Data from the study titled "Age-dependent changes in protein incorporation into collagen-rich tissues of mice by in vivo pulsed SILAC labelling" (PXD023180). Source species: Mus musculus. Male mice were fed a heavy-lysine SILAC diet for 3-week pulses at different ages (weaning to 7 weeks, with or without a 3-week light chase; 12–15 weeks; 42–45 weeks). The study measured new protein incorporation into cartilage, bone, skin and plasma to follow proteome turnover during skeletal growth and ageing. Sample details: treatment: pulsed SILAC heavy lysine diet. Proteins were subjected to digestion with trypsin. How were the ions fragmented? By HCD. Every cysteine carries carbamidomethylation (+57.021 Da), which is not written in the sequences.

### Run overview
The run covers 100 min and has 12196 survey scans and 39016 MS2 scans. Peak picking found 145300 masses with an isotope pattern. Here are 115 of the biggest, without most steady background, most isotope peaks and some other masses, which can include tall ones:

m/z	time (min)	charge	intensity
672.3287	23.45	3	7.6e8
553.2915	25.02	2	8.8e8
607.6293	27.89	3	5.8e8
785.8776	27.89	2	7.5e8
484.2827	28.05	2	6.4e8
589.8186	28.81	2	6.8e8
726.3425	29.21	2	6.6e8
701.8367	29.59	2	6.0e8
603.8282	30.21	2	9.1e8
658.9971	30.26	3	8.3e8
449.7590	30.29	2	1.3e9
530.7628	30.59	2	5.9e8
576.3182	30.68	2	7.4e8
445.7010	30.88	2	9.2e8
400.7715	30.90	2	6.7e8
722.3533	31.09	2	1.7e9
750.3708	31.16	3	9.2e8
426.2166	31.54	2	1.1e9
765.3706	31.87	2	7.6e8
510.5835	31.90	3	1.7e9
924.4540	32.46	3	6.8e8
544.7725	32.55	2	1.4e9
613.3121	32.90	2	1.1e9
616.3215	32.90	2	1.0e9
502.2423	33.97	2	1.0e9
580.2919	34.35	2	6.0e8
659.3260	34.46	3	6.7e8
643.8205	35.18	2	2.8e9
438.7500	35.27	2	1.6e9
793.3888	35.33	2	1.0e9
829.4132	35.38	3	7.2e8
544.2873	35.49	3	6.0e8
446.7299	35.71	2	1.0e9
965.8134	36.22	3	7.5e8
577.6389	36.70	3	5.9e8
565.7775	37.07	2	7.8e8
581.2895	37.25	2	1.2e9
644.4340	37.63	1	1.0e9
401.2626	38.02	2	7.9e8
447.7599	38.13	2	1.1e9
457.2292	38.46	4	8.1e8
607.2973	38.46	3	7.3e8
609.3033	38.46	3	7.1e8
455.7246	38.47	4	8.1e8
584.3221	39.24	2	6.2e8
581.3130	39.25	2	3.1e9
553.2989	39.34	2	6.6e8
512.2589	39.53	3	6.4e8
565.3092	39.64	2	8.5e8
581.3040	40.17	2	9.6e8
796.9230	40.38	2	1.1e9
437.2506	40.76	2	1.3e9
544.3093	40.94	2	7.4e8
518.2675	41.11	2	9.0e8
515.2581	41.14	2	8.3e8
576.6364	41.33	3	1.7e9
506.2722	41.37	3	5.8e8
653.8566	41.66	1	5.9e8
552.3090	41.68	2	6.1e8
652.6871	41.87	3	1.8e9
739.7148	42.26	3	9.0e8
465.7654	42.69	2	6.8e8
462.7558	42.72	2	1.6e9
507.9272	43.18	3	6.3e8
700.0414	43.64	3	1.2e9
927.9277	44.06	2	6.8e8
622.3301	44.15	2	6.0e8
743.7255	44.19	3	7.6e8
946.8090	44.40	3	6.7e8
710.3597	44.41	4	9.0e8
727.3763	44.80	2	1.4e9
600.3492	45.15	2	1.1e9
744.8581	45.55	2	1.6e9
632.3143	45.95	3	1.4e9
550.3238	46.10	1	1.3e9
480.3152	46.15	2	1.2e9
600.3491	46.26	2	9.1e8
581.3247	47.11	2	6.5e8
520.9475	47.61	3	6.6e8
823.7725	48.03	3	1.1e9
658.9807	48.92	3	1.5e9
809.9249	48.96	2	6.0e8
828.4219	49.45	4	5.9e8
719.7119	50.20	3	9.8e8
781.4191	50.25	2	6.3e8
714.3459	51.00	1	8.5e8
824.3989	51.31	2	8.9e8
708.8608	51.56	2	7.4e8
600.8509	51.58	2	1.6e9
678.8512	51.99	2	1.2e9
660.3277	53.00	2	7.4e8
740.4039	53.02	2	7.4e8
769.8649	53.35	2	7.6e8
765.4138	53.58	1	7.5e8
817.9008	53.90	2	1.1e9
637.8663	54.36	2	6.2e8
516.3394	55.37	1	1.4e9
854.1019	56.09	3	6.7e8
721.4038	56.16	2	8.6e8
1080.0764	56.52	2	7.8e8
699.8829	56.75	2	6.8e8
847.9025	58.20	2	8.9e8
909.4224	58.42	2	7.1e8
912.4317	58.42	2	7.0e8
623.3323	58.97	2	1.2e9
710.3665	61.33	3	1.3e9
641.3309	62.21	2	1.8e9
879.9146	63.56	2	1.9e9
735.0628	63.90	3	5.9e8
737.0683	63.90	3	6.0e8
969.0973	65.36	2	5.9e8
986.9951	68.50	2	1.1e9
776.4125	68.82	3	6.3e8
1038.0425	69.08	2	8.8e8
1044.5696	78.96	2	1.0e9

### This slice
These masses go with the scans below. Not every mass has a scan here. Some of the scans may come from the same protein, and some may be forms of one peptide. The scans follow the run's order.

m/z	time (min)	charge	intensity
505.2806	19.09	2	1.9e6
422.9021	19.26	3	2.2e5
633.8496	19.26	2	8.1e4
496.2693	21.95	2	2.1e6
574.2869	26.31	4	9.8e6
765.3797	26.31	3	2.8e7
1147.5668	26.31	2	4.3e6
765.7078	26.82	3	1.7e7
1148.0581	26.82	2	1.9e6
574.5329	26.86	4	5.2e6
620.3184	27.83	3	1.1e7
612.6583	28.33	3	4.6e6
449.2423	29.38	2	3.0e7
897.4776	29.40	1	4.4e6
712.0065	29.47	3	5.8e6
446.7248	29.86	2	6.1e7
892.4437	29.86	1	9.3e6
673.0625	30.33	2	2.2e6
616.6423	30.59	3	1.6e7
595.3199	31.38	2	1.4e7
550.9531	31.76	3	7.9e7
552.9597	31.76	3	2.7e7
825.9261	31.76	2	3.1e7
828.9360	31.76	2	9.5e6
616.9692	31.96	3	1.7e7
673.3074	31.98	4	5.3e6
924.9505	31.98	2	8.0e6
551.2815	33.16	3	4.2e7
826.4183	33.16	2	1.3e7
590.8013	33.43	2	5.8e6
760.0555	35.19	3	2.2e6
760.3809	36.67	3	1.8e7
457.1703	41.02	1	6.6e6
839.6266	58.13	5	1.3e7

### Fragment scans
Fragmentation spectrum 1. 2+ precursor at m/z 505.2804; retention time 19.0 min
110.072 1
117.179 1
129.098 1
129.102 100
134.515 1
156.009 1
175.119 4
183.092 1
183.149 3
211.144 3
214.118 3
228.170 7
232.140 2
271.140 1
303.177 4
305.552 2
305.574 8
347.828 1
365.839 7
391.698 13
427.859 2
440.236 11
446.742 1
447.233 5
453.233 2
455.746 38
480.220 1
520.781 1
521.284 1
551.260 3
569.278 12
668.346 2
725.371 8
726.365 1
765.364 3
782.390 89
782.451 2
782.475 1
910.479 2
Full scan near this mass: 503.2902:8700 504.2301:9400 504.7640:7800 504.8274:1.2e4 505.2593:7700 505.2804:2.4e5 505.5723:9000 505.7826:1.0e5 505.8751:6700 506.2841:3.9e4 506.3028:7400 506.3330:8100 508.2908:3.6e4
Assigned peaks: 175.119 (y1 +R) | 232.140 (y2 +G) | 303.177 (y3 +A) | 440.236 (y4 +H) | 569.278 (y5 +E) | 668.346 (y6 +V) | 725.371 (y7 +G) | 782.390 (y8 +G) | 391.698 (y8^2+) | 910.479 (y9 +K) | 455.746 (y9^2+) | 228.170 (b2 +VK) | 765.364 (y8-17) | 446.742 (y9-18^2+) | 447.233 (y9-17^2+) | 211.144 (b2-17) | 214.118 (int GGV) | 110.072 (imm(H))
Putative peptide: VKGGVEHAGR [confident]

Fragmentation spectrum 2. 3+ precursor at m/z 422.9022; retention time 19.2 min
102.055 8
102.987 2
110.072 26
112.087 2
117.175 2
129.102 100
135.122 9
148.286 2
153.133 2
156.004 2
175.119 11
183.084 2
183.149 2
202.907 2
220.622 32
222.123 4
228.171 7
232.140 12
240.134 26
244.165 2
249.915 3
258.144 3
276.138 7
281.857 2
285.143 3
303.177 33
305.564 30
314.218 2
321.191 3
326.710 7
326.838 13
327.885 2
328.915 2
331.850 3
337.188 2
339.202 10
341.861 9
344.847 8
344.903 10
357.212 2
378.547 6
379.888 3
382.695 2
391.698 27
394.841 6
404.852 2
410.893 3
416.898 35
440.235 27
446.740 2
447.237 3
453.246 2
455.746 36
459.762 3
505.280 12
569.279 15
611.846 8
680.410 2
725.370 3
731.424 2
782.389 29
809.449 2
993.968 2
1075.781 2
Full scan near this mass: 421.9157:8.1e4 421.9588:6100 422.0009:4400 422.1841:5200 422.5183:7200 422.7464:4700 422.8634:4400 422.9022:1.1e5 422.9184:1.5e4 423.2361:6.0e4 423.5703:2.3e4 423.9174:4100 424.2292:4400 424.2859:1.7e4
Against scan 1, the neutral mass is about 257.14 Da heavier. Recurring here: scan 1's y2, y3, y4, y5, y7, y8, y8^2+ and y9^2+.
Assigned peaks: 175.119 (y1 +R) | 232.140 (y2 +G) | 303.177 (y3 +A) | 440.235 (y4 +H) | 220.622 (y4^2+) | 569.279 (y5 +E) | 285.143 (y5^2+) | 725.370 (y7 +GV) | 782.389 (y8 +G) | 391.698 (y8^2+) | 455.746 (y9^2+ +K) | 505.280 (y10^2+ +V) | 337.188 (y10^3+) | 379.888 (y11^3+ +K) | 258.144 (b2 +EK) | 357.212 (b3 +V) | 276.138 (y5-18^2+) | 382.695 (y8-18^2+) | 446.740 (y9-18^2+) | 240.134 (b2-18) | 339.202 (b3-18) | 680.410 (b7-18) | 809.449 (b8-18) | 102.055 (a1) | 416.898 (precursor-18^3+) | 228.171 (int KV) | 110.072 (imm(H)) | 112.087 (imm(R-17))
Putative peptide: EKVKGGVEHAGR [confident]

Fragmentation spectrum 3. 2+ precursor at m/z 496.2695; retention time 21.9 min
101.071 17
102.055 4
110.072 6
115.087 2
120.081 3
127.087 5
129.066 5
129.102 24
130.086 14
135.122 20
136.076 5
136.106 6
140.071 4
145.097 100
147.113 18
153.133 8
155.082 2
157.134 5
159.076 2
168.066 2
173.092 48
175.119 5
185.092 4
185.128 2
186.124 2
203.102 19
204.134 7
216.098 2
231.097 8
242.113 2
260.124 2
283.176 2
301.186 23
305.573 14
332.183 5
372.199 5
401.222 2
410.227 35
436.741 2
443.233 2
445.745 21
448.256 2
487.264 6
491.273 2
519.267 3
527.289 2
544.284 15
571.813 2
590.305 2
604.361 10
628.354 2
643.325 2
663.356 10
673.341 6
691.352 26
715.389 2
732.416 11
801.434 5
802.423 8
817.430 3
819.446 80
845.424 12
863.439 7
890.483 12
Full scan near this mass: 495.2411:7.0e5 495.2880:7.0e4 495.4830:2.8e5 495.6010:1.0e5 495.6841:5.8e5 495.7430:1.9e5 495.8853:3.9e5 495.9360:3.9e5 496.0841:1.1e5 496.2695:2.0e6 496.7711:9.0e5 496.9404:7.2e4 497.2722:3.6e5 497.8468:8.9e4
Assigned peaks: 147.113 (y1 +K) | 204.134 (y2 +G) | 301.186 (y3 +P) | 448.256 (y4 +F) | 604.361 (y5 +R) | 732.416 (y6 +Q) | 819.446 (y7 +S) | 410.227 (y7^2+) | 890.483 (y8 +A) | 445.745 (y8^2+) | 173.092 (b2 +TA) | 260.124 (b3 +S) | 544.284 (b5 +QR) | 691.352 (b6 +F) | 845.424 (b8 +PG) | 129.102 (y1-18) | 130.086 (y1-17) | 186.124 (y2-18) | 283.176 (y3-18) | 715.389 (y6-17) | 801.434 (y7-18) | 802.423 (y7-17) | 401.222 (y7-18^2+) | 436.741 (y8-18^2+) | 155.082 (b2-18) | 242.113 (b3-18) | 673.341 (b6-18) | 145.097 (a2) | 663.356 (a6) | 817.430 (a8) | 487.264 (precursor-18^2+) | 159.076 (int AS) | 216.098 (int SQ) | 372.199 (int SQR) | 443.233 (int ASQR) | 519.267 (int SQRF) | 101.071 (imm(Q)) | 120.081 (imm(F))
Putative peptide: TASQRFPGK [confident]

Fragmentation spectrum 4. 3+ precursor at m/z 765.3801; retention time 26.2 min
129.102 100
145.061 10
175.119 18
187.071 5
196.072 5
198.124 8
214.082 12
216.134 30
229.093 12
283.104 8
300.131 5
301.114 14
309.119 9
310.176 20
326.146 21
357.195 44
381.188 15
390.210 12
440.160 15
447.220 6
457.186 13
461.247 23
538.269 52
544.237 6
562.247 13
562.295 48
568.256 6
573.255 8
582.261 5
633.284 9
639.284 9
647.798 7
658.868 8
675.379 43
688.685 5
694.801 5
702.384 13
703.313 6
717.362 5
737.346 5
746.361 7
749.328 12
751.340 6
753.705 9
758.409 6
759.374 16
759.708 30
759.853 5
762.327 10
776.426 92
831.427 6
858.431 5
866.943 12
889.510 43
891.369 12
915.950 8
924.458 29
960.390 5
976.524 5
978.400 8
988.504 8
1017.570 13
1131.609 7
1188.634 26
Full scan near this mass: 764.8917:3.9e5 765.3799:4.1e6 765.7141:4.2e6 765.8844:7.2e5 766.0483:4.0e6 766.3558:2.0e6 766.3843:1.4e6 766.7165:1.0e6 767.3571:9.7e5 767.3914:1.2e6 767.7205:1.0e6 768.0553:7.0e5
Assigned peaks: 175.119 (y1 +R) | 390.210 (y3 +SQ) | 461.247 (y4 +A) | 562.295 (y5 +T) | 675.379 (y6 +L) | 776.426 (y7 +T) | 889.510 (y8 +L) | 1017.570 (y9 +Q) | 1131.609 (y10 +N) | 1188.634 (y11 +G) | 658.868 (y12^2+ +K) | 702.384 (y13^2+ +S) | 831.427 (y15^2+ +EE) | 866.943 (y16^2+ +A) | 924.458 (y17^2+ +D) | 988.504 (y18^2+ +K) | 717.362 (y20^3+ +SS) | 145.061 (b2 +GS) | 447.220 (b5 +SSK) | 562.247 (b6 +D) | 633.284 (b7 +A) | 762.327 (b8 +E) | 891.369 (b9 +E) | 978.400 (b10 +S) | 582.261 (b12^2+ +KG) | 639.284 (b13^2+ +N) | 703.313 (b14^2+ +Q) | 759.853 (b15^2+ +L) | 758.409 (y7-18) | 858.431 (y16-17^2+) | 915.950 (y17-17^2+) | 214.082 (b3-18) | 301.114 (b4-18) | 544.237 (b6-18) | 960.390 (b10-18) | 573.255 (b12-18^2+) | 694.801 (b14-17^2+) | 751.340 (b15-17^2+) | 759.374 (precursor-18^3+) | 759.708 (precursor-17^3+) | 187.071 (int DA) | 198.124 (int SK-18) | 216.134 (int SK) | 300.131 (int GNQ)
Putative peptide: GSSSKDAEESKGNQLTLTASQR [confident]

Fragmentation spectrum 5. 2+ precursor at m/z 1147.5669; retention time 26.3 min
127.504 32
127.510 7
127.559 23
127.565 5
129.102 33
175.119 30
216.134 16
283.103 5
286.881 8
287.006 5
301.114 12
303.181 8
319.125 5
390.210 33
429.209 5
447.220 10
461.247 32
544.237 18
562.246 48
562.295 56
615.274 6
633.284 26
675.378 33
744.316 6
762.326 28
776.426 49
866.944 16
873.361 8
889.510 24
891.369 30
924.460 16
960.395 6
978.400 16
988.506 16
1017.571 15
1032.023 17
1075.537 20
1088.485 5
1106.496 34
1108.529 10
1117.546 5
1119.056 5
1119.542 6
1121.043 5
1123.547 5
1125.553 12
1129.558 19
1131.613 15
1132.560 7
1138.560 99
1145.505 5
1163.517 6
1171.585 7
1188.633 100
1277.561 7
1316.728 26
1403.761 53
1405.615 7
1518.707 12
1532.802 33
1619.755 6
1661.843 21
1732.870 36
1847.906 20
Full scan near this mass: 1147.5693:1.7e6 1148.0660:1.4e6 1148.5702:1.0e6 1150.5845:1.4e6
Same neutral mass as scan 4, in a different charge state and at about the same time. Shared peaks include that scan's y7, y8, y9, y10, y11, y16^2+, y17^2+ and y18^2+.
Assigned peaks: 175.119 (y1 +R) | 303.181 (y2 +Q) | 390.210 (y3 +S) | 461.247 (y4 +A) | 562.295 (y5 +T) | 675.378 (y6 +L) | 776.426 (y7 +T) | 889.510 (y8 +L) | 1017.571 (y9 +Q) | 1131.613 (y10 +N) | 1188.633 (y11 +G) | 1316.728 (y12 +K) | 1403.761 (y13 +S) | 1532.802 (y14 +E) | 1661.843 (y15 +E) | 1732.870 (y16 +A) | 866.944 (y16^2+) | 1847.906 (y17 +D) | 924.460 (y17^2+) | 988.506 (y18^2+ +K) | 1032.023 (y19^2+ +S) | 1075.537 (y20^2+ +S) | 1119.056 (y21^2+ +S) | 319.125 (b4) | 447.220 (b5 +K) | 562.246 (b6 +D) | 633.284 (b7 +A) | 762.326 (b8 +E) | 891.369 (b9 +E) | 978.400 (b10 +S) | 1106.496 (b11 +K) | 1163.517 (b12 +G) | 1277.561 (b13 +N) | 1405.615 (b14 +Q) | 1518.707 (b15 +L) | 1619.755 (b16 +T) | 301.114 (b4-18) | 429.209 (b5-18) | 544.237 (b6-18) | 615.274 (b7-18) | 744.316 (b8-18) | 873.361 (b9-18) | 960.395 (b10-18) | 1088.485 (b11-18) | 1145.505 (b12-18) | 1138.560 (precursor-18^2+) | 216.134 (int SK)
Putative peptide: GSSSKDAEESKGNQLTLTASQR [confident]

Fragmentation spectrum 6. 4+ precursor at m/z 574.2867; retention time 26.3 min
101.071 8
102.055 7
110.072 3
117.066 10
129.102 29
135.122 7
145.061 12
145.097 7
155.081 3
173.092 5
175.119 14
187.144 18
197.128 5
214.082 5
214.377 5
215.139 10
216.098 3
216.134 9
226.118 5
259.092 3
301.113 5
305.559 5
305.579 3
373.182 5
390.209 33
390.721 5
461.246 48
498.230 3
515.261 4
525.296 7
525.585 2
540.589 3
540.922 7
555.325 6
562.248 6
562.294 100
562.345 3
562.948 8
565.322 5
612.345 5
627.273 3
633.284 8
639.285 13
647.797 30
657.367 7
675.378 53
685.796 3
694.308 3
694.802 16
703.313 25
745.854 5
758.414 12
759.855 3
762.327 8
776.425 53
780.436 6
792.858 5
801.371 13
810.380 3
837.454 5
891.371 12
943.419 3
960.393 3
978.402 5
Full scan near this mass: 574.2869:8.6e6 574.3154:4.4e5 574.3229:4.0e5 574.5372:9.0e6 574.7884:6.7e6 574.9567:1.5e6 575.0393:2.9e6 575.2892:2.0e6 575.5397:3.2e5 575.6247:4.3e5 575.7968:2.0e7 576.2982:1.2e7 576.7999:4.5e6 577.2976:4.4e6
The same neutral mass as scan 4, at another charge and at about the same time. Recurring here: that scan's b14^2+, b15^2+, y1, y3, y4, y5, y6 and y7.
Assigned peaks: 175.119 (y1 +R) | 390.209 (y3 +SQ) | 461.246 (y4 +A) | 562.294 (y5 +T) | 675.378 (y6 +L) | 776.425 (y7 +T) | 145.061 (b2 +GS) | 562.248 (b6) | 633.284 (b7 +A) | 762.327 (b8 +E) | 891.371 (b9 +E) | 978.402 (b10 +S) | 639.285 (b13^2+ +KGN) | 703.313 (b14^2+ +Q) | 759.855 (b15^2+ +L) | 810.380 (b16^2+ +T) | 540.589 (b16^3+) | 373.182 (y3-17) | 657.367 (y6-18) | 758.414 (y7-18) | 214.082 (b3-18) | 301.113 (b4-18) | 960.393 (b10-18) | 694.308 (b14-18^2+) | 694.802 (b14-17^2+) | 801.371 (b16-18^2+) | 117.066 (a2) | 145.097 (int TA-28) | 155.081 (int TA-18) | 173.092 (int TA) | 187.144 (int LT-28) | 197.128 (int LT-18) | 215.139 (int LT) | 216.098 (int SQ) | 216.134 (int SK) | 259.092 (int EE) | 101.071 (imm(Q)) | 102.055 (imm(E))
Putative peptide: GSSSKDAEESKGNQLTLTASQR [confident]

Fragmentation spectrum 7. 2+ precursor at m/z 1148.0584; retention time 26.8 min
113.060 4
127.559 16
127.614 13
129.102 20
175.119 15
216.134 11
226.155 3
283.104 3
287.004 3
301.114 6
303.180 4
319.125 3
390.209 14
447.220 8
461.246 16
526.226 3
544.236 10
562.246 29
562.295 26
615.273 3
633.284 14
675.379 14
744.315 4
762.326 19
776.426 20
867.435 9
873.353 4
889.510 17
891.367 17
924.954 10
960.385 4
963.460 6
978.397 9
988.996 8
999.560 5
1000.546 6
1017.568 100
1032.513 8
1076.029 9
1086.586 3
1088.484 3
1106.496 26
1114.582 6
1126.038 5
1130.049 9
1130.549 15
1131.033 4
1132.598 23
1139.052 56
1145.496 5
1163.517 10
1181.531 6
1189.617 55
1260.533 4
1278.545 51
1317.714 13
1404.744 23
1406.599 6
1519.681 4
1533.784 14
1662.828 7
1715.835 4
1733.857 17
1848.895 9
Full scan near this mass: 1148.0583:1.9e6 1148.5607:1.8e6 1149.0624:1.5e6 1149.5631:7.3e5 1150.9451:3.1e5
Compared with scan 5, the neutral mass is about 0.98 Da heavier. The peaks in common include scan 5's y2, y3, y4, y5, y6, y7, y8 and y9. Moved by the same mass: that scan's b13 to 1278.545, b14 to 1406.599, b15 to 1519.681, y10 to 1132.598, y11 to 1189.617.
Assigned peaks: 175.119 (y1 +R) | 303.180 (y2 +Q) | 390.209 (y3 +S) | 461.246 (y4 +A) | 562.295 (y5 +T) | 675.379 (y6 +L) | 776.426 (y7 +T) | 889.510 (y8 +L) | 1017.568 (y9 +Q) | 1132.598 (y10 +N(deam)) | 1189.617 (y11 +G) | 1317.714 (y12 +K) | 1404.744 (y13 +S) | 1533.784 (y14 +E) | 1662.828 (y15 +E) | 1733.857 (y16 +A) | 867.435 (y16^2+) | 1848.895 (y17 +D) | 924.954 (y17^2+) | 988.996 (y18^2+ +K) | 1032.513 (y19^2+ +S) | 1076.029 (y20^2+ +S) | 319.125 (b4) | 447.220 (b5 +K) | 562.246 (b6 +D) | 633.284 (b7 +A) | 762.326 (b8 +E) | 891.367 (b9 +E) | 978.397 (b10 +S) | 1106.496 (b11 +K) | 1163.517 (b12 +G) | 1278.545 (b13 +N(deam)) | 1406.599 (b14 +Q) | 1519.681 (b15 +L) | 999.560 (y9-18) | 1000.546 (y9-17) | 1114.582 (y10-18) | 301.114 (b4-18) | 544.236 (b6-18) | 615.273 (b7-18) | 744.315 (b8-18) | 873.353 (b9-18) | 960.385 (b10-18) | 1088.484 (b11-18) | 1145.496 (b12-18) | 1260.533 (b13-18) | 1139.052 (precursor-18^2+) | 216.134 (int SK)
Putative peptide: GSSSKDAEESKGN(deam)QLTLTASQR [confident]

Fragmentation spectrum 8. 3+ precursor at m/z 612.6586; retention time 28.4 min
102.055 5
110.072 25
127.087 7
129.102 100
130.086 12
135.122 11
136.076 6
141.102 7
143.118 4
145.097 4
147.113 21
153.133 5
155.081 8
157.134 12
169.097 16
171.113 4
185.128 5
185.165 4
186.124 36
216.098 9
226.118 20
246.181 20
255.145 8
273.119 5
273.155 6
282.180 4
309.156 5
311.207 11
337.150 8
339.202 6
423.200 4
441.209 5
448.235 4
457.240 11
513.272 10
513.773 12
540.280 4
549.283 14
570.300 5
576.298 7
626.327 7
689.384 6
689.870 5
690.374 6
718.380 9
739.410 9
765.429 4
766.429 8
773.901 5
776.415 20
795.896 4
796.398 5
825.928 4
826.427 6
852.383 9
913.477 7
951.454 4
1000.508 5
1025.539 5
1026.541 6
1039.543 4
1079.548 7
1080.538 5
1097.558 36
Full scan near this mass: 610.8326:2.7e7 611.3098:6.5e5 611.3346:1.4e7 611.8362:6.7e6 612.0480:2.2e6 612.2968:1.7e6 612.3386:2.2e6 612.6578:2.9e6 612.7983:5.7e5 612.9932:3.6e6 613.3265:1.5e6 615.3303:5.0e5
Assigned peaks: 147.113 (y1 +K) | 246.181 (y2 +V) | 576.298 (y5 +SNE) | 689.384 (y6 +L) | 776.415 (y7 +S) | 913.477 (y8 +H) | 457.240 (y8^2+) | 1000.508 (y9 +S) | 1097.558 (y10 +P) | 549.283 (y10^2+) | 689.870 (y13^2+ +PAL) | 718.380 (y14^2+ +G) | 825.928 (y16^2+ +SQ) | 186.124 (b2 +GK) | 273.155 (b3 +S) | 626.327 (b7) | 739.410 (b8 +L) | 795.896 (b16^2+) | 129.102 (y1-18) | 130.086 (y1-17) | 448.235 (y8-18^2+) | 1079.548 (y10-18) | 1080.538 (y10-17) | 540.280 (y10-18^2+) | 773.901 (y15-17^2+) | 169.097 (b2-17) | 255.145 (b3-18) | 441.209 (b5-17) | 127.087 (int GP-28) | 155.081 (int GP) | 157.134 (int AL-28) | 185.128 (int AL) | 216.098 (int SQ) | 226.118 (int GPA) | 273.119 (int SQG) | 282.180 (int PAL) | 339.202 (int GPAL) | 102.055 (imm(E)) | 110.072 (imm(H)) | 690.374 (y13^2+ 13C) | 796.398 (b16^2+ 13C) | 826.427 (y16^2+ 13C)
Putative peptide: GKSQGPALPSHSLSNEVK [confident]

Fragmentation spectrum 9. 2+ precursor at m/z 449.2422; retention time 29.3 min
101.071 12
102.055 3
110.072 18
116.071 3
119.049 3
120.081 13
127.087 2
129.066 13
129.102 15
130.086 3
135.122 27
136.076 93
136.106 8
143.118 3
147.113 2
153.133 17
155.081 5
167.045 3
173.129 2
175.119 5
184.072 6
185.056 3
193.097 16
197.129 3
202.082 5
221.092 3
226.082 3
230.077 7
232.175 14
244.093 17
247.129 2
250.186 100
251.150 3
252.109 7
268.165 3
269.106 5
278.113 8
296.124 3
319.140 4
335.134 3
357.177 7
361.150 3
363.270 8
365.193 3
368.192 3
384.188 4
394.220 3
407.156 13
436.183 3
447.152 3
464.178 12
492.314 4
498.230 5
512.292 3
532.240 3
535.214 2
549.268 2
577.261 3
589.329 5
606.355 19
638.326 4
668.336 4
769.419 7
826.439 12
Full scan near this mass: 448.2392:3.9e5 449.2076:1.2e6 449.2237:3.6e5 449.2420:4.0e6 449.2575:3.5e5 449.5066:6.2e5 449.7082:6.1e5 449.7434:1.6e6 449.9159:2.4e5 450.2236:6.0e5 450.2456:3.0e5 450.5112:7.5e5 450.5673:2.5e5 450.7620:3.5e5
Assigned peaks: 153.133 (y1 +K(+6)) | 250.186 (y2 +P) | 363.270 (y3 +I) | 492.314 (y4 +E) | 606.355 (y5 +N) | 769.419 (y6 +Y) | 826.439 (y7 +G) | 129.066 (b2 +AG) | 535.214 (b5 +YNE) | 135.122 (y1-18) | 136.106 (y1-17) | 232.175 (y2-18) | 589.329 (y5-17) | 101.071 (a2) | 193.097 (int GY-28) | 221.092 (int GY) | 226.082 (int NE-18) | 244.093 (int NE) | 278.113 (int YN) | 335.134 (int GYN) | 357.177 (int NEI) | 407.156 (int YNE) | 464.178 (int GYNE) | 102.055 (imm(E)) | 136.076 (imm(Y))
Putative peptide: AGYNEIPK(+6) [confident]

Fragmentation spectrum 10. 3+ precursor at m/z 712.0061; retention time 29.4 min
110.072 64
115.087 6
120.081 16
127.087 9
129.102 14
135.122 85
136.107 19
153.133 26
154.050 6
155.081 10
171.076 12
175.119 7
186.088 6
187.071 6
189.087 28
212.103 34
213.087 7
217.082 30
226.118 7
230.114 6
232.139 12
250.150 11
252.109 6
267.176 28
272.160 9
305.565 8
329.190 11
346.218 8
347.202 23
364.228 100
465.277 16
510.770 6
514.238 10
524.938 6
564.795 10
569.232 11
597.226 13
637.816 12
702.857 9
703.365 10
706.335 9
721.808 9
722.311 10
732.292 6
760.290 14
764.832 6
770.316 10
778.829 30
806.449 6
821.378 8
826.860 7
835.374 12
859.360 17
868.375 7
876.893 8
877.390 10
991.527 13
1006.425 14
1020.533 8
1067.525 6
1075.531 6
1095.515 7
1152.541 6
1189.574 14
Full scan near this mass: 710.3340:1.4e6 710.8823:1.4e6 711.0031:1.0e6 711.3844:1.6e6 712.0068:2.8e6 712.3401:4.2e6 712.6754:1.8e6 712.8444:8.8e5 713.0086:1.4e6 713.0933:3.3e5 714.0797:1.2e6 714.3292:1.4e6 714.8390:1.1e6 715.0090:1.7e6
Assigned peaks: 153.133 (y1 +K(+6)) | 267.176 (y2 +N) | 364.228 (y3 +P) | 465.277 (y4 +T) | 806.449 (y7 +NNL) | 991.527 (y9 +GQ) | 564.795 (y10^2+ +H) | 217.082 (b2 +SE) | 597.226 (b5 +ENH) | 760.290 (b6 +Y) | 859.360 (b7 +V) | 1006.425 (b8 +F) | 721.808 (b12^2+) | 778.829 (b13^2+ +N) | 835.374 (b14^2+ +L) | 135.122 (y1-18) | 136.107 (y1-17) | 250.150 (y2-17) | 346.218 (y3-18) | 347.202 (y3-17) | 770.316 (b13-17^2+) | 826.860 (b14-17^2+) | 876.893 (b15-18^2+) | 877.390 (b15-17^2+) | 189.087 (a2) | 569.232 (a5) | 732.292 (a6) | 706.335 (precursor-17^3+) | 186.088 (int GQ) | 212.103 (int PN) | 252.109 (int NH) | 514.238 (int NHYV) | 110.072 (imm(H)) | 120.081 (imm(F)) | 722.311 (b12^2+ 13C)
Putative peptide: SEENHYVFHGQNNLTPNK(+6) [confident]

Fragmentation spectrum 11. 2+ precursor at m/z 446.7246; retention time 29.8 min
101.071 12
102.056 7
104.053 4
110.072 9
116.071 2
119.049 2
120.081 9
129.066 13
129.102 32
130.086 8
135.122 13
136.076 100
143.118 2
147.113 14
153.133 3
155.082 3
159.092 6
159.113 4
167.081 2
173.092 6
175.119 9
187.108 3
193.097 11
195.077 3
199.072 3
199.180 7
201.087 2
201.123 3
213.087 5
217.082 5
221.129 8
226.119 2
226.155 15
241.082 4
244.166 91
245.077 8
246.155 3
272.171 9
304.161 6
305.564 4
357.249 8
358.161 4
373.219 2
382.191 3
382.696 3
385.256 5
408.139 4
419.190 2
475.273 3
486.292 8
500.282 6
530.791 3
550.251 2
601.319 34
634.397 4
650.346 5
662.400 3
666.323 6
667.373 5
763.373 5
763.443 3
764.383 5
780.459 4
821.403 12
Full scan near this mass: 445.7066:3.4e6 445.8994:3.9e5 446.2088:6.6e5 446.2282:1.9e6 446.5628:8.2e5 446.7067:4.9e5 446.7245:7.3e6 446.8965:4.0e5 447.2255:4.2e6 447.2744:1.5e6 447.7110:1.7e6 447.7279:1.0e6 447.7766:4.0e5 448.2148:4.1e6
Relative to scan 9, this peptide measures about 5.04 Da lighter. Shared peaks include scan 9's b2. Shifted by that mass: scan 9's y5 to 601.319, y6 to 764.383, y7 to 821.403.
Assigned peaks: 147.113 (y1 +K) | 244.166 (y2 +P) | 357.249 (y3 +I) | 486.292 (y4 +E) | 601.319 (y5 +N(deam)) | 764.383 (y6 +Y) | 382.696 (y6^2+) | 821.403 (y7 +G) | 129.066 (b2 +AG) | 129.102 (y1-18) | 130.086 (y1-17) | 226.155 (y2-18) | 101.071 (a2) | 217.082 (int N(deam)E-28) | 245.077 (int N(deam)E) | 358.161 (int N(deam)EI) | 408.139 (int YN(deam)E) | 102.056 (imm(E)) | 136.076 (imm(Y))
Putative peptide: AGYN(deam)EIPK [confident]

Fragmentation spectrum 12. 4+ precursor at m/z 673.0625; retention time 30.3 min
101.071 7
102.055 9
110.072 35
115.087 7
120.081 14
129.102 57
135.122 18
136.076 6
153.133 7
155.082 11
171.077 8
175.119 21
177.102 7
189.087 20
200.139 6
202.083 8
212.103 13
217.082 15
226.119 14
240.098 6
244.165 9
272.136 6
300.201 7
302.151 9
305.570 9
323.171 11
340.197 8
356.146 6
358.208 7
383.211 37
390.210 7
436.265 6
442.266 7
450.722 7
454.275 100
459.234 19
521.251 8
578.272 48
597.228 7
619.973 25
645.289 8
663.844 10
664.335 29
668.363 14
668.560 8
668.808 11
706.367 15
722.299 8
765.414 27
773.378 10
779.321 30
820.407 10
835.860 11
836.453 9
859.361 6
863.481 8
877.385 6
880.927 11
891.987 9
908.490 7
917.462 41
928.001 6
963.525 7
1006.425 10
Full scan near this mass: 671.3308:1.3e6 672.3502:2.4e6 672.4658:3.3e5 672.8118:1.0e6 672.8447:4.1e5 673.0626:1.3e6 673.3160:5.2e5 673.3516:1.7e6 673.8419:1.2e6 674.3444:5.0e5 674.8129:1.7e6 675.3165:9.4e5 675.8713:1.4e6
Assigned peaks: 175.119 (y1 +R) | 390.210 (y3 +SQ) | 521.251 (y4 +M) | 578.272 (y5 +G) | 706.367 (y6 +K) | 820.407 (y7 +N) | 917.462 (y8 +P) | 459.234 (y8^2+) | 773.378 (y14^2+) | 217.082 (b2 +SE) | 597.228 (b5 +ENH) | 859.361 (b7 +YV) | 1006.425 (b8 +F) | 722.299 (b12^2+) | 779.321 (b13^2+ +N) | 835.860 (b14^2+ +L) | 450.722 (y8-17^2+) | 877.385 (b15-18^2+) | 189.087 (a2) | 668.560 (precursor-17^4+) | 340.197 (int PNK) | 101.071 (imm(Q)) | 102.055 (imm(E)) | 110.072 (imm(H)) | 120.081 (imm(F)) | 136.076 (imm(Y)) | 668.808 (precursor-17^4+ 13C)
Putative peptide: SEENHYVFHGQN(deam)NLTPNKGMSQR selected as M+1 [possible]; else SEENHYVFHGQ(deam)NNLTPNKGMSQR selected as M+1 [unlikely]; else SEENHYVFHGQNN(deam)LTPNKGMSQR selected as M+1 [unlikely]

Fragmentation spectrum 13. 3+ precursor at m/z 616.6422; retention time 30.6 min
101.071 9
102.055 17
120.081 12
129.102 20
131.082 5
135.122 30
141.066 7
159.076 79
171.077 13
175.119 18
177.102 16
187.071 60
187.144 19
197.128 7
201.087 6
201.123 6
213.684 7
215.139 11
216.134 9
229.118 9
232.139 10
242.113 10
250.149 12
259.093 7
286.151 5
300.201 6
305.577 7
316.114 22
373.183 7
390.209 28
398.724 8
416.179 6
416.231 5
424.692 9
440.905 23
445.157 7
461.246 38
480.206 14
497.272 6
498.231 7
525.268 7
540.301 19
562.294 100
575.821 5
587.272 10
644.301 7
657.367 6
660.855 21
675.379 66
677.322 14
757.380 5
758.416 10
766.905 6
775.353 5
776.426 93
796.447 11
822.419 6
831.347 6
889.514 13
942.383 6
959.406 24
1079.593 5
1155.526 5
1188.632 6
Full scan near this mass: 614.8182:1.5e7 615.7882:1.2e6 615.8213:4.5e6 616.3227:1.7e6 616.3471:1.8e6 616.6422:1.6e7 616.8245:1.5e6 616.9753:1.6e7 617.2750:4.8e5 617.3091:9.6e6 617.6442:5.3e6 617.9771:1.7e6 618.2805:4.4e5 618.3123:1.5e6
Against scan 6, this peptide measures about 446.21 Da lighter. Shared peaks include scan 6's y1, y3, y4, y5, y6 and y7. Shifted by that mass, divided by the ion's charge: that scan's b7 to 187.071 (b2 here), b8 to 316.114 (b3 here), b9 to 445.157 (b4 here), b13^2+ to 416.179 (b8^2+ here), b14^2+ to 480.206 (b9^2+ here).
Assigned peaks: 175.119 (y1 +R) | 390.209 (y3 +SQ) | 461.246 (y4 +A) | 562.294 (y5 +T) | 675.379 (y6 +L) | 776.426 (y7 +T) | 889.514 (y8 +L) | 1188.632 (y11 +GNQ) | 766.905 (y14^2+ +ESK) | 187.071 (b2 +DA) | 316.114 (b3 +E) | 445.157 (b4 +E) | 831.347 (b8) | 416.179 (b8^2+) | 959.406 (b9 +Q) | 480.206 (b9^2+) | 587.272 (b11^2+ +LT) | 286.151 (y2-17) | 373.183 (y3-17) | 657.367 (y6-18) | 758.416 (y7-18) | 822.419 (y15-18^2+) | 942.383 (b9-17) | 1155.526 (b11-18) | 159.076 (a2) | 187.144 (int LT-28) | 197.128 (int LT-18) | 201.087 (int AE) | 215.139 (int LT) | 216.134 (int SK) | 259.093 (int EE) | 101.071 (imm(Q)) | 102.055 (imm(E))
Putative peptide: DAEESKGNQLTLTASQR [confident]

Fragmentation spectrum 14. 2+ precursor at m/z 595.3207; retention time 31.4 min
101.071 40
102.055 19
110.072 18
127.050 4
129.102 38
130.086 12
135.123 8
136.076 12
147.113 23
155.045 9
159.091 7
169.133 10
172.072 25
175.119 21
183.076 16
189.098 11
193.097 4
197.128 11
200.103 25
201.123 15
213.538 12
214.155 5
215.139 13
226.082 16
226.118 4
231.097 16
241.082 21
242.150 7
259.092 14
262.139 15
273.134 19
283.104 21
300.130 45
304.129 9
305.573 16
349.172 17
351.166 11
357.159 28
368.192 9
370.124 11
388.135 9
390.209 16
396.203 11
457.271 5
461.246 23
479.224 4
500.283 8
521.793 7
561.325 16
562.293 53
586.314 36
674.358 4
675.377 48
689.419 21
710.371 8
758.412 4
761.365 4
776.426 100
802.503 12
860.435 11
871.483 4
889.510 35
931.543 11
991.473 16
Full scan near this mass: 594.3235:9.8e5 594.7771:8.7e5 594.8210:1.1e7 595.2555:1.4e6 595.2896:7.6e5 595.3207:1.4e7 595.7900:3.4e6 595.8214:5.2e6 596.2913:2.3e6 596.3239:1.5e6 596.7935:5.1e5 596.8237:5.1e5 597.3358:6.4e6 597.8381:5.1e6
Assigned peaks: 175.119 (y1 +R) | 390.209 (y3 +SQ) | 461.246 (y4 +A) | 562.293 (y5 +T) | 675.377 (y6 +L) | 776.426 (y7 +T) | 889.510 (y8 +L) | 172.072 (b2 +GN) | 300.130 (b3 +Q) | 273.134 (y5-17^2+) | 758.412 (y7-18) | 500.283 (y9-18^2+) | 155.045 (b2-17) | 283.104 (b3-17) | 197.128 (int LT-18) | 214.155 (int QL-28) | 215.139 (int LT) | 242.150 (int QL) | 101.071 (imm(Q))
Putative peptide: GNQLTLTASQR selected as M+1 [confident]

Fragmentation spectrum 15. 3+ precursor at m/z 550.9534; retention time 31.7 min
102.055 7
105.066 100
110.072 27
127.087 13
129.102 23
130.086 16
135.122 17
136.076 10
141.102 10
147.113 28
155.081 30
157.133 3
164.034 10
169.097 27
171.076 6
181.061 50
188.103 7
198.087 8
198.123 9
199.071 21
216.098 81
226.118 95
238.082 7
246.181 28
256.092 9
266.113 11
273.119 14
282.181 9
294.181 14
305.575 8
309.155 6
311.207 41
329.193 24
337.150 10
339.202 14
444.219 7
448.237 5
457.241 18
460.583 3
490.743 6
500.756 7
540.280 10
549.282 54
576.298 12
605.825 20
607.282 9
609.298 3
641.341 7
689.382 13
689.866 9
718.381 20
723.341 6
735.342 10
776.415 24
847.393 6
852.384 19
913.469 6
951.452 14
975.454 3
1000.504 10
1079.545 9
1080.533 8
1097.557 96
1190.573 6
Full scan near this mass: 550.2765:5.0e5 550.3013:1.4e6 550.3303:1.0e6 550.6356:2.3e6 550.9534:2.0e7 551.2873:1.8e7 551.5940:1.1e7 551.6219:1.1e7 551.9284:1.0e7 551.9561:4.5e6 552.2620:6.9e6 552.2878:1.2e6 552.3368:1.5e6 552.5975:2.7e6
Against scan 8, this peptide measures about 185.12 Da lighter. Shared peaks include that scan's y7, y8, y8^2+, y9, y10, y10^2+, y13^2+ and y14^2+.
Assigned peaks: 147.113 (y1 +K) | 246.181 (y2 +V) | 576.298 (y5 +SNE) | 689.382 (y6 +L) | 776.415 (y7 +S) | 913.469 (y8 +H) | 457.241 (y8^2+) | 1000.504 (y9 +S) | 500.756 (y9^2+) | 1097.557 (y10 +P) | 549.282 (y10^2+) | 605.825 (y11^2+ +L) | 641.341 (y12^2+ +A) | 689.866 (y13^2+ +P) | 718.381 (y14^2+ +G) | 216.098 (b2 +SQ) | 273.119 (b3 +G) | 129.102 (y1-18) | 130.086 (y1-17) | 448.237 (y8-18^2+) | 1079.545 (y10-18) | 1080.533 (y10-17) | 540.280 (y10-18^2+) | 198.087 (b2-18) | 199.071 (b2-17) | 256.092 (b3-17) | 188.103 (a2) | 127.087 (int GP-28) | 141.102 (int PA-28) | 155.081 (int GP) | 169.097 (int PA) | 226.118 (int GPA) | 282.181 (int PAL) | 339.202 (int GPAL) | 609.298 (int PSHSLS) | 102.055 (imm(E)) | 110.072 (imm(H))
Putative peptide: SQGPALPSHSLSNEVK [confident]

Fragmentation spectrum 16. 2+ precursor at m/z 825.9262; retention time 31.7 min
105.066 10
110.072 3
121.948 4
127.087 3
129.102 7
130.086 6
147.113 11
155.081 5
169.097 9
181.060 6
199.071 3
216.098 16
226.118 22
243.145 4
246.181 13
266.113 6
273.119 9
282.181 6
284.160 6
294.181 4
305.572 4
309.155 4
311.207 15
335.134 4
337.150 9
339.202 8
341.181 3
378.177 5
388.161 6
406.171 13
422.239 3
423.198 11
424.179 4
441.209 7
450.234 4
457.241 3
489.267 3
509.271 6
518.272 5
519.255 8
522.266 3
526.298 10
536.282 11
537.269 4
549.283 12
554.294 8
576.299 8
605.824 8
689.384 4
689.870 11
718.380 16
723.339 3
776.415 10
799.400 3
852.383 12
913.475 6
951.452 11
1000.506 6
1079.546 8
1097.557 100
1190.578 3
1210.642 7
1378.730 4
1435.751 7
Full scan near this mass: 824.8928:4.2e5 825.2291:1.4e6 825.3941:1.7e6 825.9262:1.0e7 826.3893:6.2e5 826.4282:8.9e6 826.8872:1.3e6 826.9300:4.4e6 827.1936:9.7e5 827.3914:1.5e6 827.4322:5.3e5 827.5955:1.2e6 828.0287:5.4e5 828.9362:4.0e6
The same neutral mass as scan 15, at another charge and at about the same time. Recurring here: that scan's y8, y8^2+, y9, y10, y10^2+, y11^2+, y13^2+ and y14^2+.
Assigned peaks: 147.113 (y1 +K) | 246.181 (y2 +V) | 489.267 (y4 +NE) | 576.299 (y5 +S) | 689.384 (y6 +L) | 776.415 (y7 +S) | 913.475 (y8 +H) | 457.241 (y8^2+) | 1000.506 (y9 +S) | 1097.557 (y10 +P) | 549.283 (y10^2+) | 1210.642 (y11 +L) | 605.824 (y11^2+) | 1378.730 (y13 +PA) | 689.870 (y13^2+) | 1435.751 (y14 +G) | 718.380 (y14^2+) | 216.098 (b2 +SQ) | 273.119 (b3 +G) | 441.209 (b5 +PA) | 554.294 (b6 +L) | 129.102 (y1-18) | 130.086 (y1-17) | 1079.546 (y10-18) | 199.071 (b2-17) | 423.198 (b5-18) | 424.179 (b5-17) | 536.282 (b6-18) | 537.269 (b6-17) | 526.298 (a6) | 127.087 (int GP-28) | 155.081 (int GP) | 169.097 (int PA) | 226.118 (int GPA) | 282.181 (int PAL) | 339.202 (int GPAL) | 522.266 (int PSHSL) | 110.072 (imm(H))
Putative peptide: SQGPALPSHSLSNEVK [confident]

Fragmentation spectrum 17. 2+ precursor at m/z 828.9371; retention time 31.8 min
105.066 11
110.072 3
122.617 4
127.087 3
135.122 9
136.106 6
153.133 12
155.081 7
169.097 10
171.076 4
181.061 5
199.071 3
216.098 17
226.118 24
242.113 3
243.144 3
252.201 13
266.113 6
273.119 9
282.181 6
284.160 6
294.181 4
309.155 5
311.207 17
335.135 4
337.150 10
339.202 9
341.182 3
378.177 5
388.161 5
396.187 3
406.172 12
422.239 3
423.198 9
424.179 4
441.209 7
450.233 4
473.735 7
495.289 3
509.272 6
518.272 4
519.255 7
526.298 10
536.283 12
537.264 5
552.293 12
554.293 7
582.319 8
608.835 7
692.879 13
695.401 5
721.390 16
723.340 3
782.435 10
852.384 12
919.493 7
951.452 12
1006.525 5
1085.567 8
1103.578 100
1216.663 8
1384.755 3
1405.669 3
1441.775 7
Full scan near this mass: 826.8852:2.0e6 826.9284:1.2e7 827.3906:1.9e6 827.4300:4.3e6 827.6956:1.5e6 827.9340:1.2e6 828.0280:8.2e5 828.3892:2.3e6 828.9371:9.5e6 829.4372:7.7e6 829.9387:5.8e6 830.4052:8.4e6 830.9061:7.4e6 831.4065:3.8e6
Relative to scan 15, this peptide measures about 6.02 Da heavier. Shared peaks include that scan's b2 and b3. Moved by the same mass: that scan's y1 to 153.133, y2 to 252.201, y5 to 582.319, y6 to 695.401, y7 to 782.435.
Assigned peaks: 153.133 (y1 +K(+6)) | 252.201 (y2 +V) | 495.289 (y4 +NE) | 582.319 (y5 +S) | 695.401 (y6 +L) | 782.435 (y7 +S) | 919.493 (y8 +H) | 1006.525 (y9 +S) | 1103.578 (y10 +P) | 552.293 (y10^2+) | 1216.663 (y11 +L) | 608.835 (y11^2+) | 1384.755 (y13 +PA) | 692.879 (y13^2+) | 1441.775 (y14 +G) | 721.390 (y14^2+) | 216.098 (b2 +SQ) | 273.119 (b3 +G) | 441.209 (b5 +PA) | 554.293 (b6 +L) | 1405.669 (b14) | 135.122 (y1-18) | 136.106 (y1-17) | 1085.567 (y10-18) | 199.071 (b2-17) | 423.198 (b5-18) | 424.179 (b5-17) | 536.283 (b6-18) | 537.264 (b6-17) | 526.298 (a6) | 127.087 (int GP-28) | 155.081 (int GP) | 169.097 (int PA) | 226.118 (int GPA) | 282.181 (int PAL) | 339.202 (int GPAL) | 110.072 (imm(H))
Putative peptide: SQGPALPSHSLSNEVK(+6) [confident]

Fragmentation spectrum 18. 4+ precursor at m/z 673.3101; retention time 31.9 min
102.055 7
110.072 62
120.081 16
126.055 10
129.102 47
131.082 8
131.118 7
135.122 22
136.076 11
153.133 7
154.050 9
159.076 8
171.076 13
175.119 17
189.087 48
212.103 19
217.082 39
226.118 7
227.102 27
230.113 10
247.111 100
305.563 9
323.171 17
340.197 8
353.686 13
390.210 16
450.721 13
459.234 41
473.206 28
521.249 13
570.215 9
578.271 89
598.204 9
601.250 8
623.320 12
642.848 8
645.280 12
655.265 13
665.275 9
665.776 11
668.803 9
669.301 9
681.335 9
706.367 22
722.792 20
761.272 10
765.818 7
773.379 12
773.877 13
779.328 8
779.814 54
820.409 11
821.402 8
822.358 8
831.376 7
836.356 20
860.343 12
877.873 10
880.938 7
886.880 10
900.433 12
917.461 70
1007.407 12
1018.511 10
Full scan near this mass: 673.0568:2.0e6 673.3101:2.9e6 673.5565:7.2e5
Assigned peaks: 175.119 (y1 +R) | 390.210 (y3 +SQ) | 521.249 (y4 +M) | 578.271 (y5 +G) | 706.367 (y6 +K) | 353.686 (y6^2+) | 820.409 (y7 +N) | 917.461 (y8 +P) | 459.234 (y8^2+) | 1018.511 (y9 +T) | 623.320 (y11^2+ +NL) | 217.082 (b2 +SE) | 598.204 (b5 +EN(deam)H) | 761.272 (b6 +Y) | 860.343 (b7 +V) | 1007.407 (b8 +F) | 601.250 (b10^2+ +HG) | 665.275 (b11^2+ +Q) | 779.328 (b13^2+ +NN) | 900.433 (y8-17) | 450.721 (y8-17^2+) | 877.873 (b15-17^2+) | 189.087 (a2) | 570.215 (a5) | 212.103 (int PN) | 340.197 (int PNK) | 102.055 (imm(E)) | 110.072 (imm(H)) | 120.081 (imm(F)) | 136.076 (imm(Y)) | 665.776 (b11^2+ 13C)
Putative peptide: SEEN(deam)HYVFHGQNNLTPNKGMSQR selected as M+2 [probable]

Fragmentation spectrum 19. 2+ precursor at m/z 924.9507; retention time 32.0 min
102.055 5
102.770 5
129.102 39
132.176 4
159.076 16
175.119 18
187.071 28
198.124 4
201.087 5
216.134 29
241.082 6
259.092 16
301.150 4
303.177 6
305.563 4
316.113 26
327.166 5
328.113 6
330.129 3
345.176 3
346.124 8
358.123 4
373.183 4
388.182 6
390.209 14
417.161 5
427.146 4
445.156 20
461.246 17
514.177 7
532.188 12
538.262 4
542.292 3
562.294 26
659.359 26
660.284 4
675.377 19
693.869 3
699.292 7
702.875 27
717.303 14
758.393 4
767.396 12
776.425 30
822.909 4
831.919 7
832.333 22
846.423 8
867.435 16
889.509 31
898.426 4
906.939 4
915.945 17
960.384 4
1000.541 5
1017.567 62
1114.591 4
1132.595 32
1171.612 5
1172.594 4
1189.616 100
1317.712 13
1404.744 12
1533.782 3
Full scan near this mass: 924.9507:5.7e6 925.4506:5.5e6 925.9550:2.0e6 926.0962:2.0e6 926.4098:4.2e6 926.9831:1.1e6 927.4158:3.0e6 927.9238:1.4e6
Against scan 13, the neutral mass is about 0.98 Da heavier. Shared peaks include that scan's b4, y1, y3, y4, y5, y6, y7 and y8. Shifted by that mass, divided by the ion's charge: that scan's b8 to 832.333, b9 to 960.384, y11 to 1189.616, y14^2+ to 767.396.
Assigned peaks: 175.119 (y1 +R) | 303.177 (y2 +Q) | 390.209 (y3 +S) | 461.246 (y4 +A) | 562.294 (y5 +T) | 675.377 (y6 +L) | 776.425 (y7 +T) | 889.509 (y8 +L) | 1017.567 (y9 +Q) | 1132.595 (y10 +N(deam)) | 1189.616 (y11 +G) | 1317.712 (y12 +K) | 659.359 (y12^2+) | 1404.744 (y13 +S) | 702.875 (y13^2+) | 1533.782 (y14 +E) | 767.396 (y14^2+) | 831.919 (y15^2+ +E) | 867.435 (y16^2+ +A) | 187.071 (b2 +DA) | 316.113 (b3 +E) | 445.156 (b4 +E) | 532.188 (b5 +S) | 660.284 (b6 +K) | 717.303 (b7 +G) | 832.333 (b8 +N(deam)) | 960.384 (b9 +Q) | 373.183 (y3-17) | 1000.541 (y9-17) | 1114.591 (y10-18) | 1171.612 (y11-18) | 1172.594 (y11-17) | 693.869 (y13-18^2+) | 758.393 (y14-18^2+) | 822.909 (y15-18^2+) | 427.146 (b4-18) | 514.177 (b5-18) | 699.292 (b7-18) | 159.076 (a2) | 417.161 (a4) | 915.945 (precursor-18^2+) | 198.124 (int SK-18) | 201.087 (int AE) | 216.134 (int SK) | 241.082 (int EE-18) | 259.092 (int EE) | 301.150 (int KGN(deam)) | 327.166 (int ESK-18) | 328.113 (int EES-18) | 330.129 (int AEE) | 345.176 (int ESK) | 346.124 (int EES) | 388.182 (int SKGN(deam)) | 102.055 (imm(E))
Putative peptide: DAEESKGN(deam)QLTLTASQR [confident]

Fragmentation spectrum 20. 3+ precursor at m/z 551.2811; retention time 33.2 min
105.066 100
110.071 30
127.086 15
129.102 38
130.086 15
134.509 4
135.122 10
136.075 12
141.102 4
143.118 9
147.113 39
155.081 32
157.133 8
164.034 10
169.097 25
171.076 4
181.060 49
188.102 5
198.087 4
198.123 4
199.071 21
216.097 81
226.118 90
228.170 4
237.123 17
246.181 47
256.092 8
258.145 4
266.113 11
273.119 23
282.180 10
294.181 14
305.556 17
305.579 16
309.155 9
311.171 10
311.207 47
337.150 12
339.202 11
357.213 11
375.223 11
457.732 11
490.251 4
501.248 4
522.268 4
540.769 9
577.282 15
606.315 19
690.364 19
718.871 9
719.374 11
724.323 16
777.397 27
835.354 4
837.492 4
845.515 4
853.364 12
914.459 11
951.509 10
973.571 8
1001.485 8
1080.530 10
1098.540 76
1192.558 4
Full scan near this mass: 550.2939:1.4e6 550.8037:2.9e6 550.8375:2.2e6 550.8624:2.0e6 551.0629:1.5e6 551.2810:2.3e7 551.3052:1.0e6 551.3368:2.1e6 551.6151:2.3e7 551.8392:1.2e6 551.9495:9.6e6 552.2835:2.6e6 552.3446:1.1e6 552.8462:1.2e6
Compared with scan 15, the neutral mass is about 0.98 Da heavier. Recurring here: scan 15's b2, b3, y1 and y2. Moved by the same mass, divided by the ion's charge: that scan's y5 to 577.282, y6 to 690.364, y7 to 777.397, y8 to 914.459, y8^2+ to 457.732.
Assigned peaks: 147.113 (y1 +K) | 246.181 (y2 +V) | 375.223 (y3 +E) | 490.251 (y4 +N(deam)) | 577.282 (y5 +S) | 690.364 (y6 +L) | 777.397 (y7 +S) | 914.459 (y8 +H) | 457.732 (y8^2+) | 1001.485 (y9 +S) | 501.248 (y9^2+) | 1098.540 (y10 +P) | 606.315 (y11^2+ +L) | 718.871 (y14^2+ +GPA) | 522.268 (y15^3+ +Q) | 216.097 (b2 +SQ) | 273.119 (b3 +G) | 129.102 (y1-18) | 130.086 (y1-17) | 228.170 (y2-18) | 357.213 (y3-18) | 1080.530 (y10-18) | 540.769 (y10-18^2+) | 198.087 (b2-18) | 199.071 (b2-17) | 256.092 (b3-17) | 188.102 (a2) | 127.086 (int GP-28) | 141.102 (int PA-28) | 155.081 (int GP) | 169.097 (int PA) | 226.118 (int GPA) | 282.180 (int PAL) | 339.202 (int GPAL) | 110.071 (imm(H)) | 719.374 (y14^2+ 13C)
Putative peptide: SQGPALPSHSLSN(deam)EVK [confident]

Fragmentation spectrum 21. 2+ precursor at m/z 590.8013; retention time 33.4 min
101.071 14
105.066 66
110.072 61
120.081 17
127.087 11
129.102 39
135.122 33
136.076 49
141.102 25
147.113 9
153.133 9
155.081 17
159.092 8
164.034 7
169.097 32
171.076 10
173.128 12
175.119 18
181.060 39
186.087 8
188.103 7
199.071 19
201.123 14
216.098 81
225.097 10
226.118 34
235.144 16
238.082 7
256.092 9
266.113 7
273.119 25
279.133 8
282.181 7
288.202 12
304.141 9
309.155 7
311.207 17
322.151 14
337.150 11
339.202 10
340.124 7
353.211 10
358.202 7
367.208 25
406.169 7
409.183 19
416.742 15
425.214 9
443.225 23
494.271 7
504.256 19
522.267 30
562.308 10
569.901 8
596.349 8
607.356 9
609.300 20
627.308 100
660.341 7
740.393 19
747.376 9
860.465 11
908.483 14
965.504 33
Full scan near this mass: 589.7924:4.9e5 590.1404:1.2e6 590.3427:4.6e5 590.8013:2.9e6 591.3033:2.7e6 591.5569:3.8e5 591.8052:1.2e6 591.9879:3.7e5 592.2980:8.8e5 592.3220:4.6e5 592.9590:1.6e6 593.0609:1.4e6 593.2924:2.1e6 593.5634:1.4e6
Relative to scan 16, the neutral mass is about 470.25 Da lighter. Shared peaks include that scan's b2 and b3. Shifted by that mass: scan 16's y8 to 443.225 (y4 here), y10 to 627.308 (y6 here), y11 to 740.393 (y7 here), y13 to 908.483 (y9 here), y14 to 965.504 (y10 here).
Assigned peaks: 443.225 (y4) | 627.308 (y6 +PS) | 740.393 (y7 +L) | 908.483 (y9 +PA) | 965.504 (y10 +G) | 216.098 (b2 +SQ) | 273.119 (b3 +G) | 201.123 (y2-18) | 425.214 (y4-18) | 609.300 (y6-18) | 199.071 (b2-17) | 256.092 (b3-17) | 188.103 (a2) | 226.118 (int GPA) | 282.181 (int PAL) | 304.141 (int PSH-18) | 322.151 (int PSH) | 339.202 (int GPAL) | 409.183 (int PSHS) | 522.267 (int PSHSL) | 101.071 (imm(Q)) | 110.072 (imm(H))
Putative peptide: SQGPALPSHSLS [probable]

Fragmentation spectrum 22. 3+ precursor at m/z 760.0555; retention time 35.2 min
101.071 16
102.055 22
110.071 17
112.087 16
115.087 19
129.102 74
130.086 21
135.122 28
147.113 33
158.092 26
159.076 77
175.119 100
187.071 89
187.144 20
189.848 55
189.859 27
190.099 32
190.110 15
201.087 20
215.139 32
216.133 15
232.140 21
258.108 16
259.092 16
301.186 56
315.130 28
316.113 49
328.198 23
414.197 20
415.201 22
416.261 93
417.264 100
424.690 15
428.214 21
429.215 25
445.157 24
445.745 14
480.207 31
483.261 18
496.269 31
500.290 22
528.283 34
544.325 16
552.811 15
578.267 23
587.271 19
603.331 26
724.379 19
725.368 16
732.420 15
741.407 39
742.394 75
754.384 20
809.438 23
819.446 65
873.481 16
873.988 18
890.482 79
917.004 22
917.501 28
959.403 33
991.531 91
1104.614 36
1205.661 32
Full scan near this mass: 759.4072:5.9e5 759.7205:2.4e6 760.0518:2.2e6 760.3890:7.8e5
Assigned peaks: 147.113 (y1 +K) | 301.186 (y3 +PG) | 732.420 (y6 +QRF) | 819.446 (y7 +S) | 890.482 (y8 +A) | 445.745 (y8^2+) | 991.531 (y9 +T) | 496.269 (y9^2+) | 1104.614 (y10 +L) | 552.811 (y10^2+) | 1205.661 (y11 +T) | 603.331 (y11^2+) | 809.438 (y15^2+) | 873.481 (y16^2+ +K) | 917.004 (y17^2+ +S) | 187.071 (b2 +DA) | 316.113 (b3 +E) | 445.157 (b4 +E) | 959.403 (b9) | 480.207 (b9^2+) | 587.271 (b11^2+ +LT) | 129.102 (y1-18) | 130.086 (y1-17) | 578.267 (b11-18^2+) | 159.076 (a2) | 187.144 (int LT-28) | 201.087 (int AE) | 215.139 (int LT) | 216.133 (int SK) | 259.092 (int EE) | 101.071 (imm(Q)) | 102.055 (imm(E)) | 112.087 (imm(R-17)) | 873.988 (y16^2+ 13C) | 917.501 (y17^2+ 13C)
Putative peptide: DAEESKGNQLTLTASQRFPGK selected as M+1 [confident]

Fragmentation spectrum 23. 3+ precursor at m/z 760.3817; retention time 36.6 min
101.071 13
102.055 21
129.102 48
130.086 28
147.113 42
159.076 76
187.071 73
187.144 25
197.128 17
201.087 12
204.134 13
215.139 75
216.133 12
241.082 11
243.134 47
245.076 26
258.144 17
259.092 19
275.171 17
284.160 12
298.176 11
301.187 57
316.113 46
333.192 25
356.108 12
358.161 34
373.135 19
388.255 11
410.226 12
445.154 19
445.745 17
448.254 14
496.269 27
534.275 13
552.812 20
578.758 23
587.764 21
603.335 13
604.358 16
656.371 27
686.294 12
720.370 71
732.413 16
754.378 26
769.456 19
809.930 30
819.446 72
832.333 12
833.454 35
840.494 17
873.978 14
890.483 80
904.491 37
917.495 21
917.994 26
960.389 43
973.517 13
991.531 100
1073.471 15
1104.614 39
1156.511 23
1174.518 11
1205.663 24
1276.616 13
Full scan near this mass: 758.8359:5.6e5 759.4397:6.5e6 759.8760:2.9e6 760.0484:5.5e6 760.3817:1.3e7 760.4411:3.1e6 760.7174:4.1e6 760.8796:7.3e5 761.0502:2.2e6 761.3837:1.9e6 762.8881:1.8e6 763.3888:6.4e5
Assigned peaks: 147.113 (y1 +K) | 204.134 (y2 +G) | 301.187 (y3 +P) | 448.254 (y4 +F) | 604.358 (y5 +R) | 732.413 (y6 +Q) | 819.446 (y7 +S) | 410.226 (y7^2+) | 890.483 (y8 +A) | 445.745 (y8^2+) | 991.531 (y9 +T) | 496.269 (y9^2+) | 1104.614 (y10 +L) | 552.812 (y10^2+) | 1205.663 (y11 +T) | 603.335 (y11^2+) | 809.930 (y15^2+) | 873.978 (y16^2+ +K) | 917.495 (y17^2+ +S) | 187.071 (b2 +DA) | 316.113 (b3 +E) | 445.154 (b4 +E) | 832.333 (b8) | 960.389 (b9 +Q) | 1073.471 (b10 +L) | 1174.518 (b11 +T) | 587.764 (b11^2+) | 129.102 (y1-18) | 130.086 (y1-17) | 284.160 (y3-17) | 973.517 (y9-18) | 1156.511 (b11-18) | 578.758 (b11-18^2+) | 159.076 (a2) | 754.378 (precursor-17^3+) | 187.144 (int LT-28) | 197.128 (int LT-18) | 201.087 (int AE) | 215.139 (int LT) | 216.133 (int SK) | 241.082 (int EE-18) | 259.092 (int EE) | 101.071 (imm(Q)) | 102.055 (imm(E)) | 917.994 (y17^2+ 13C)
Putative peptide: DAEESKGN(deam)QLTLTASQRFPGK selected as M+1 [probable]

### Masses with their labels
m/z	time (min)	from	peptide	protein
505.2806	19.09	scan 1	VKGGVEHAGR	Mepe
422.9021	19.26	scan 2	EKVKGGVEHAGR	Mepe
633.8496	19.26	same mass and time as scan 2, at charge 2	EKVKGGVEHAGR	Mepe
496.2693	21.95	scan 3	TASQRFPGK	Mepe
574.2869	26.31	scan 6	GSSSKDAEESKGNQLTLTASQR	Mepe
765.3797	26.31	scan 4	GSSSKDAEESKGNQLTLTASQR	Mepe
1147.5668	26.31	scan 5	GSSSKDAEESKGNQLTLTASQR	Mepe
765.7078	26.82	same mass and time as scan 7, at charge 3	GSSSKDAEESKGN(deam)QLTLTASQR	Mepe
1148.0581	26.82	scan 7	GSSSKDAEESKGN(deam)QLTLTASQR	Mepe
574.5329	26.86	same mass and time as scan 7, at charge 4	GSSSKDAEESKGN(deam)QLTLTASQR	Mepe
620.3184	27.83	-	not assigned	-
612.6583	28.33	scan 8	GKSQGPALPSHSLSNEVK	Mepe
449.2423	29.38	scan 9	AGYNEIPK(+6)	Mepe
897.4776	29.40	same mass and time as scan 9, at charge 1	AGYNEIPK(+6)	Mepe
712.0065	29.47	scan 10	SEENHYVFHGQNNLTPNK(+6)	Mepe
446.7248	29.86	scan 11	AGYN(deam)EIPK	Mepe
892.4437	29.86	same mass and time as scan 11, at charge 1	AGYN(deam)EIPK	Mepe
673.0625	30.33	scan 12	SEENHYVFHGQN(deam)NLTPNKGMSQR selected as M+1 (uncertain)	Mepe
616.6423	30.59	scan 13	DAEESKGNQLTLTASQR	Mepe
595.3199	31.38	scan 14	GNQLTLTASQR selected as M+1	Mepe
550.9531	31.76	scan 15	SQGPALPSHSLSNEVK	Mepe
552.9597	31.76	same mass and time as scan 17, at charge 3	SQGPALPSHSLSNEVK(+6)	Mepe
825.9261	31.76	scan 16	SQGPALPSHSLSNEVK	Mepe
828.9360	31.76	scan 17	SQGPALPSHSLSNEVK(+6)	Mepe
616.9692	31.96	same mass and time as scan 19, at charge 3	DAEESKGN(deam)QLTLTASQR	Mepe
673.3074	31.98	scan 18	SEEN(deam)HYVFHGQNNLTPNKGMSQR selected as M+2	Mepe
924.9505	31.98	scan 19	DAEESKGN(deam)QLTLTASQR	Mepe
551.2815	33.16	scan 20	SQGPALPSHSLSN(deam)EVK	Mepe
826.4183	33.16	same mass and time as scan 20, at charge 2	SQGPALPSHSLSN(deam)EVK	Mepe
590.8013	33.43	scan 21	SQGPALPSHSLS	Mepe
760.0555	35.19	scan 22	DAEESKGNQLTLTASQRFPGK selected as M+1	Mepe
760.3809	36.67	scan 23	DAEESKGN(deam)QLTLTASQRFPGK selected as M+1	Mepe
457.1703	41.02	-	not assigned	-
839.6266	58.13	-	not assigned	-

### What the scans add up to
- Scans 1, 2, 3, 4, 5, 6, 7, 8, 9, 10, 11, 12, 13, 14, 15, 16, 17, 18, 19, 20, 21, 22 and 23: 13 peptides of Matrix extracellular phosphoglycoprotein (Mepe, Q8K4L6). These scans cover residues 315-334 and 338-404 of its 441 residues.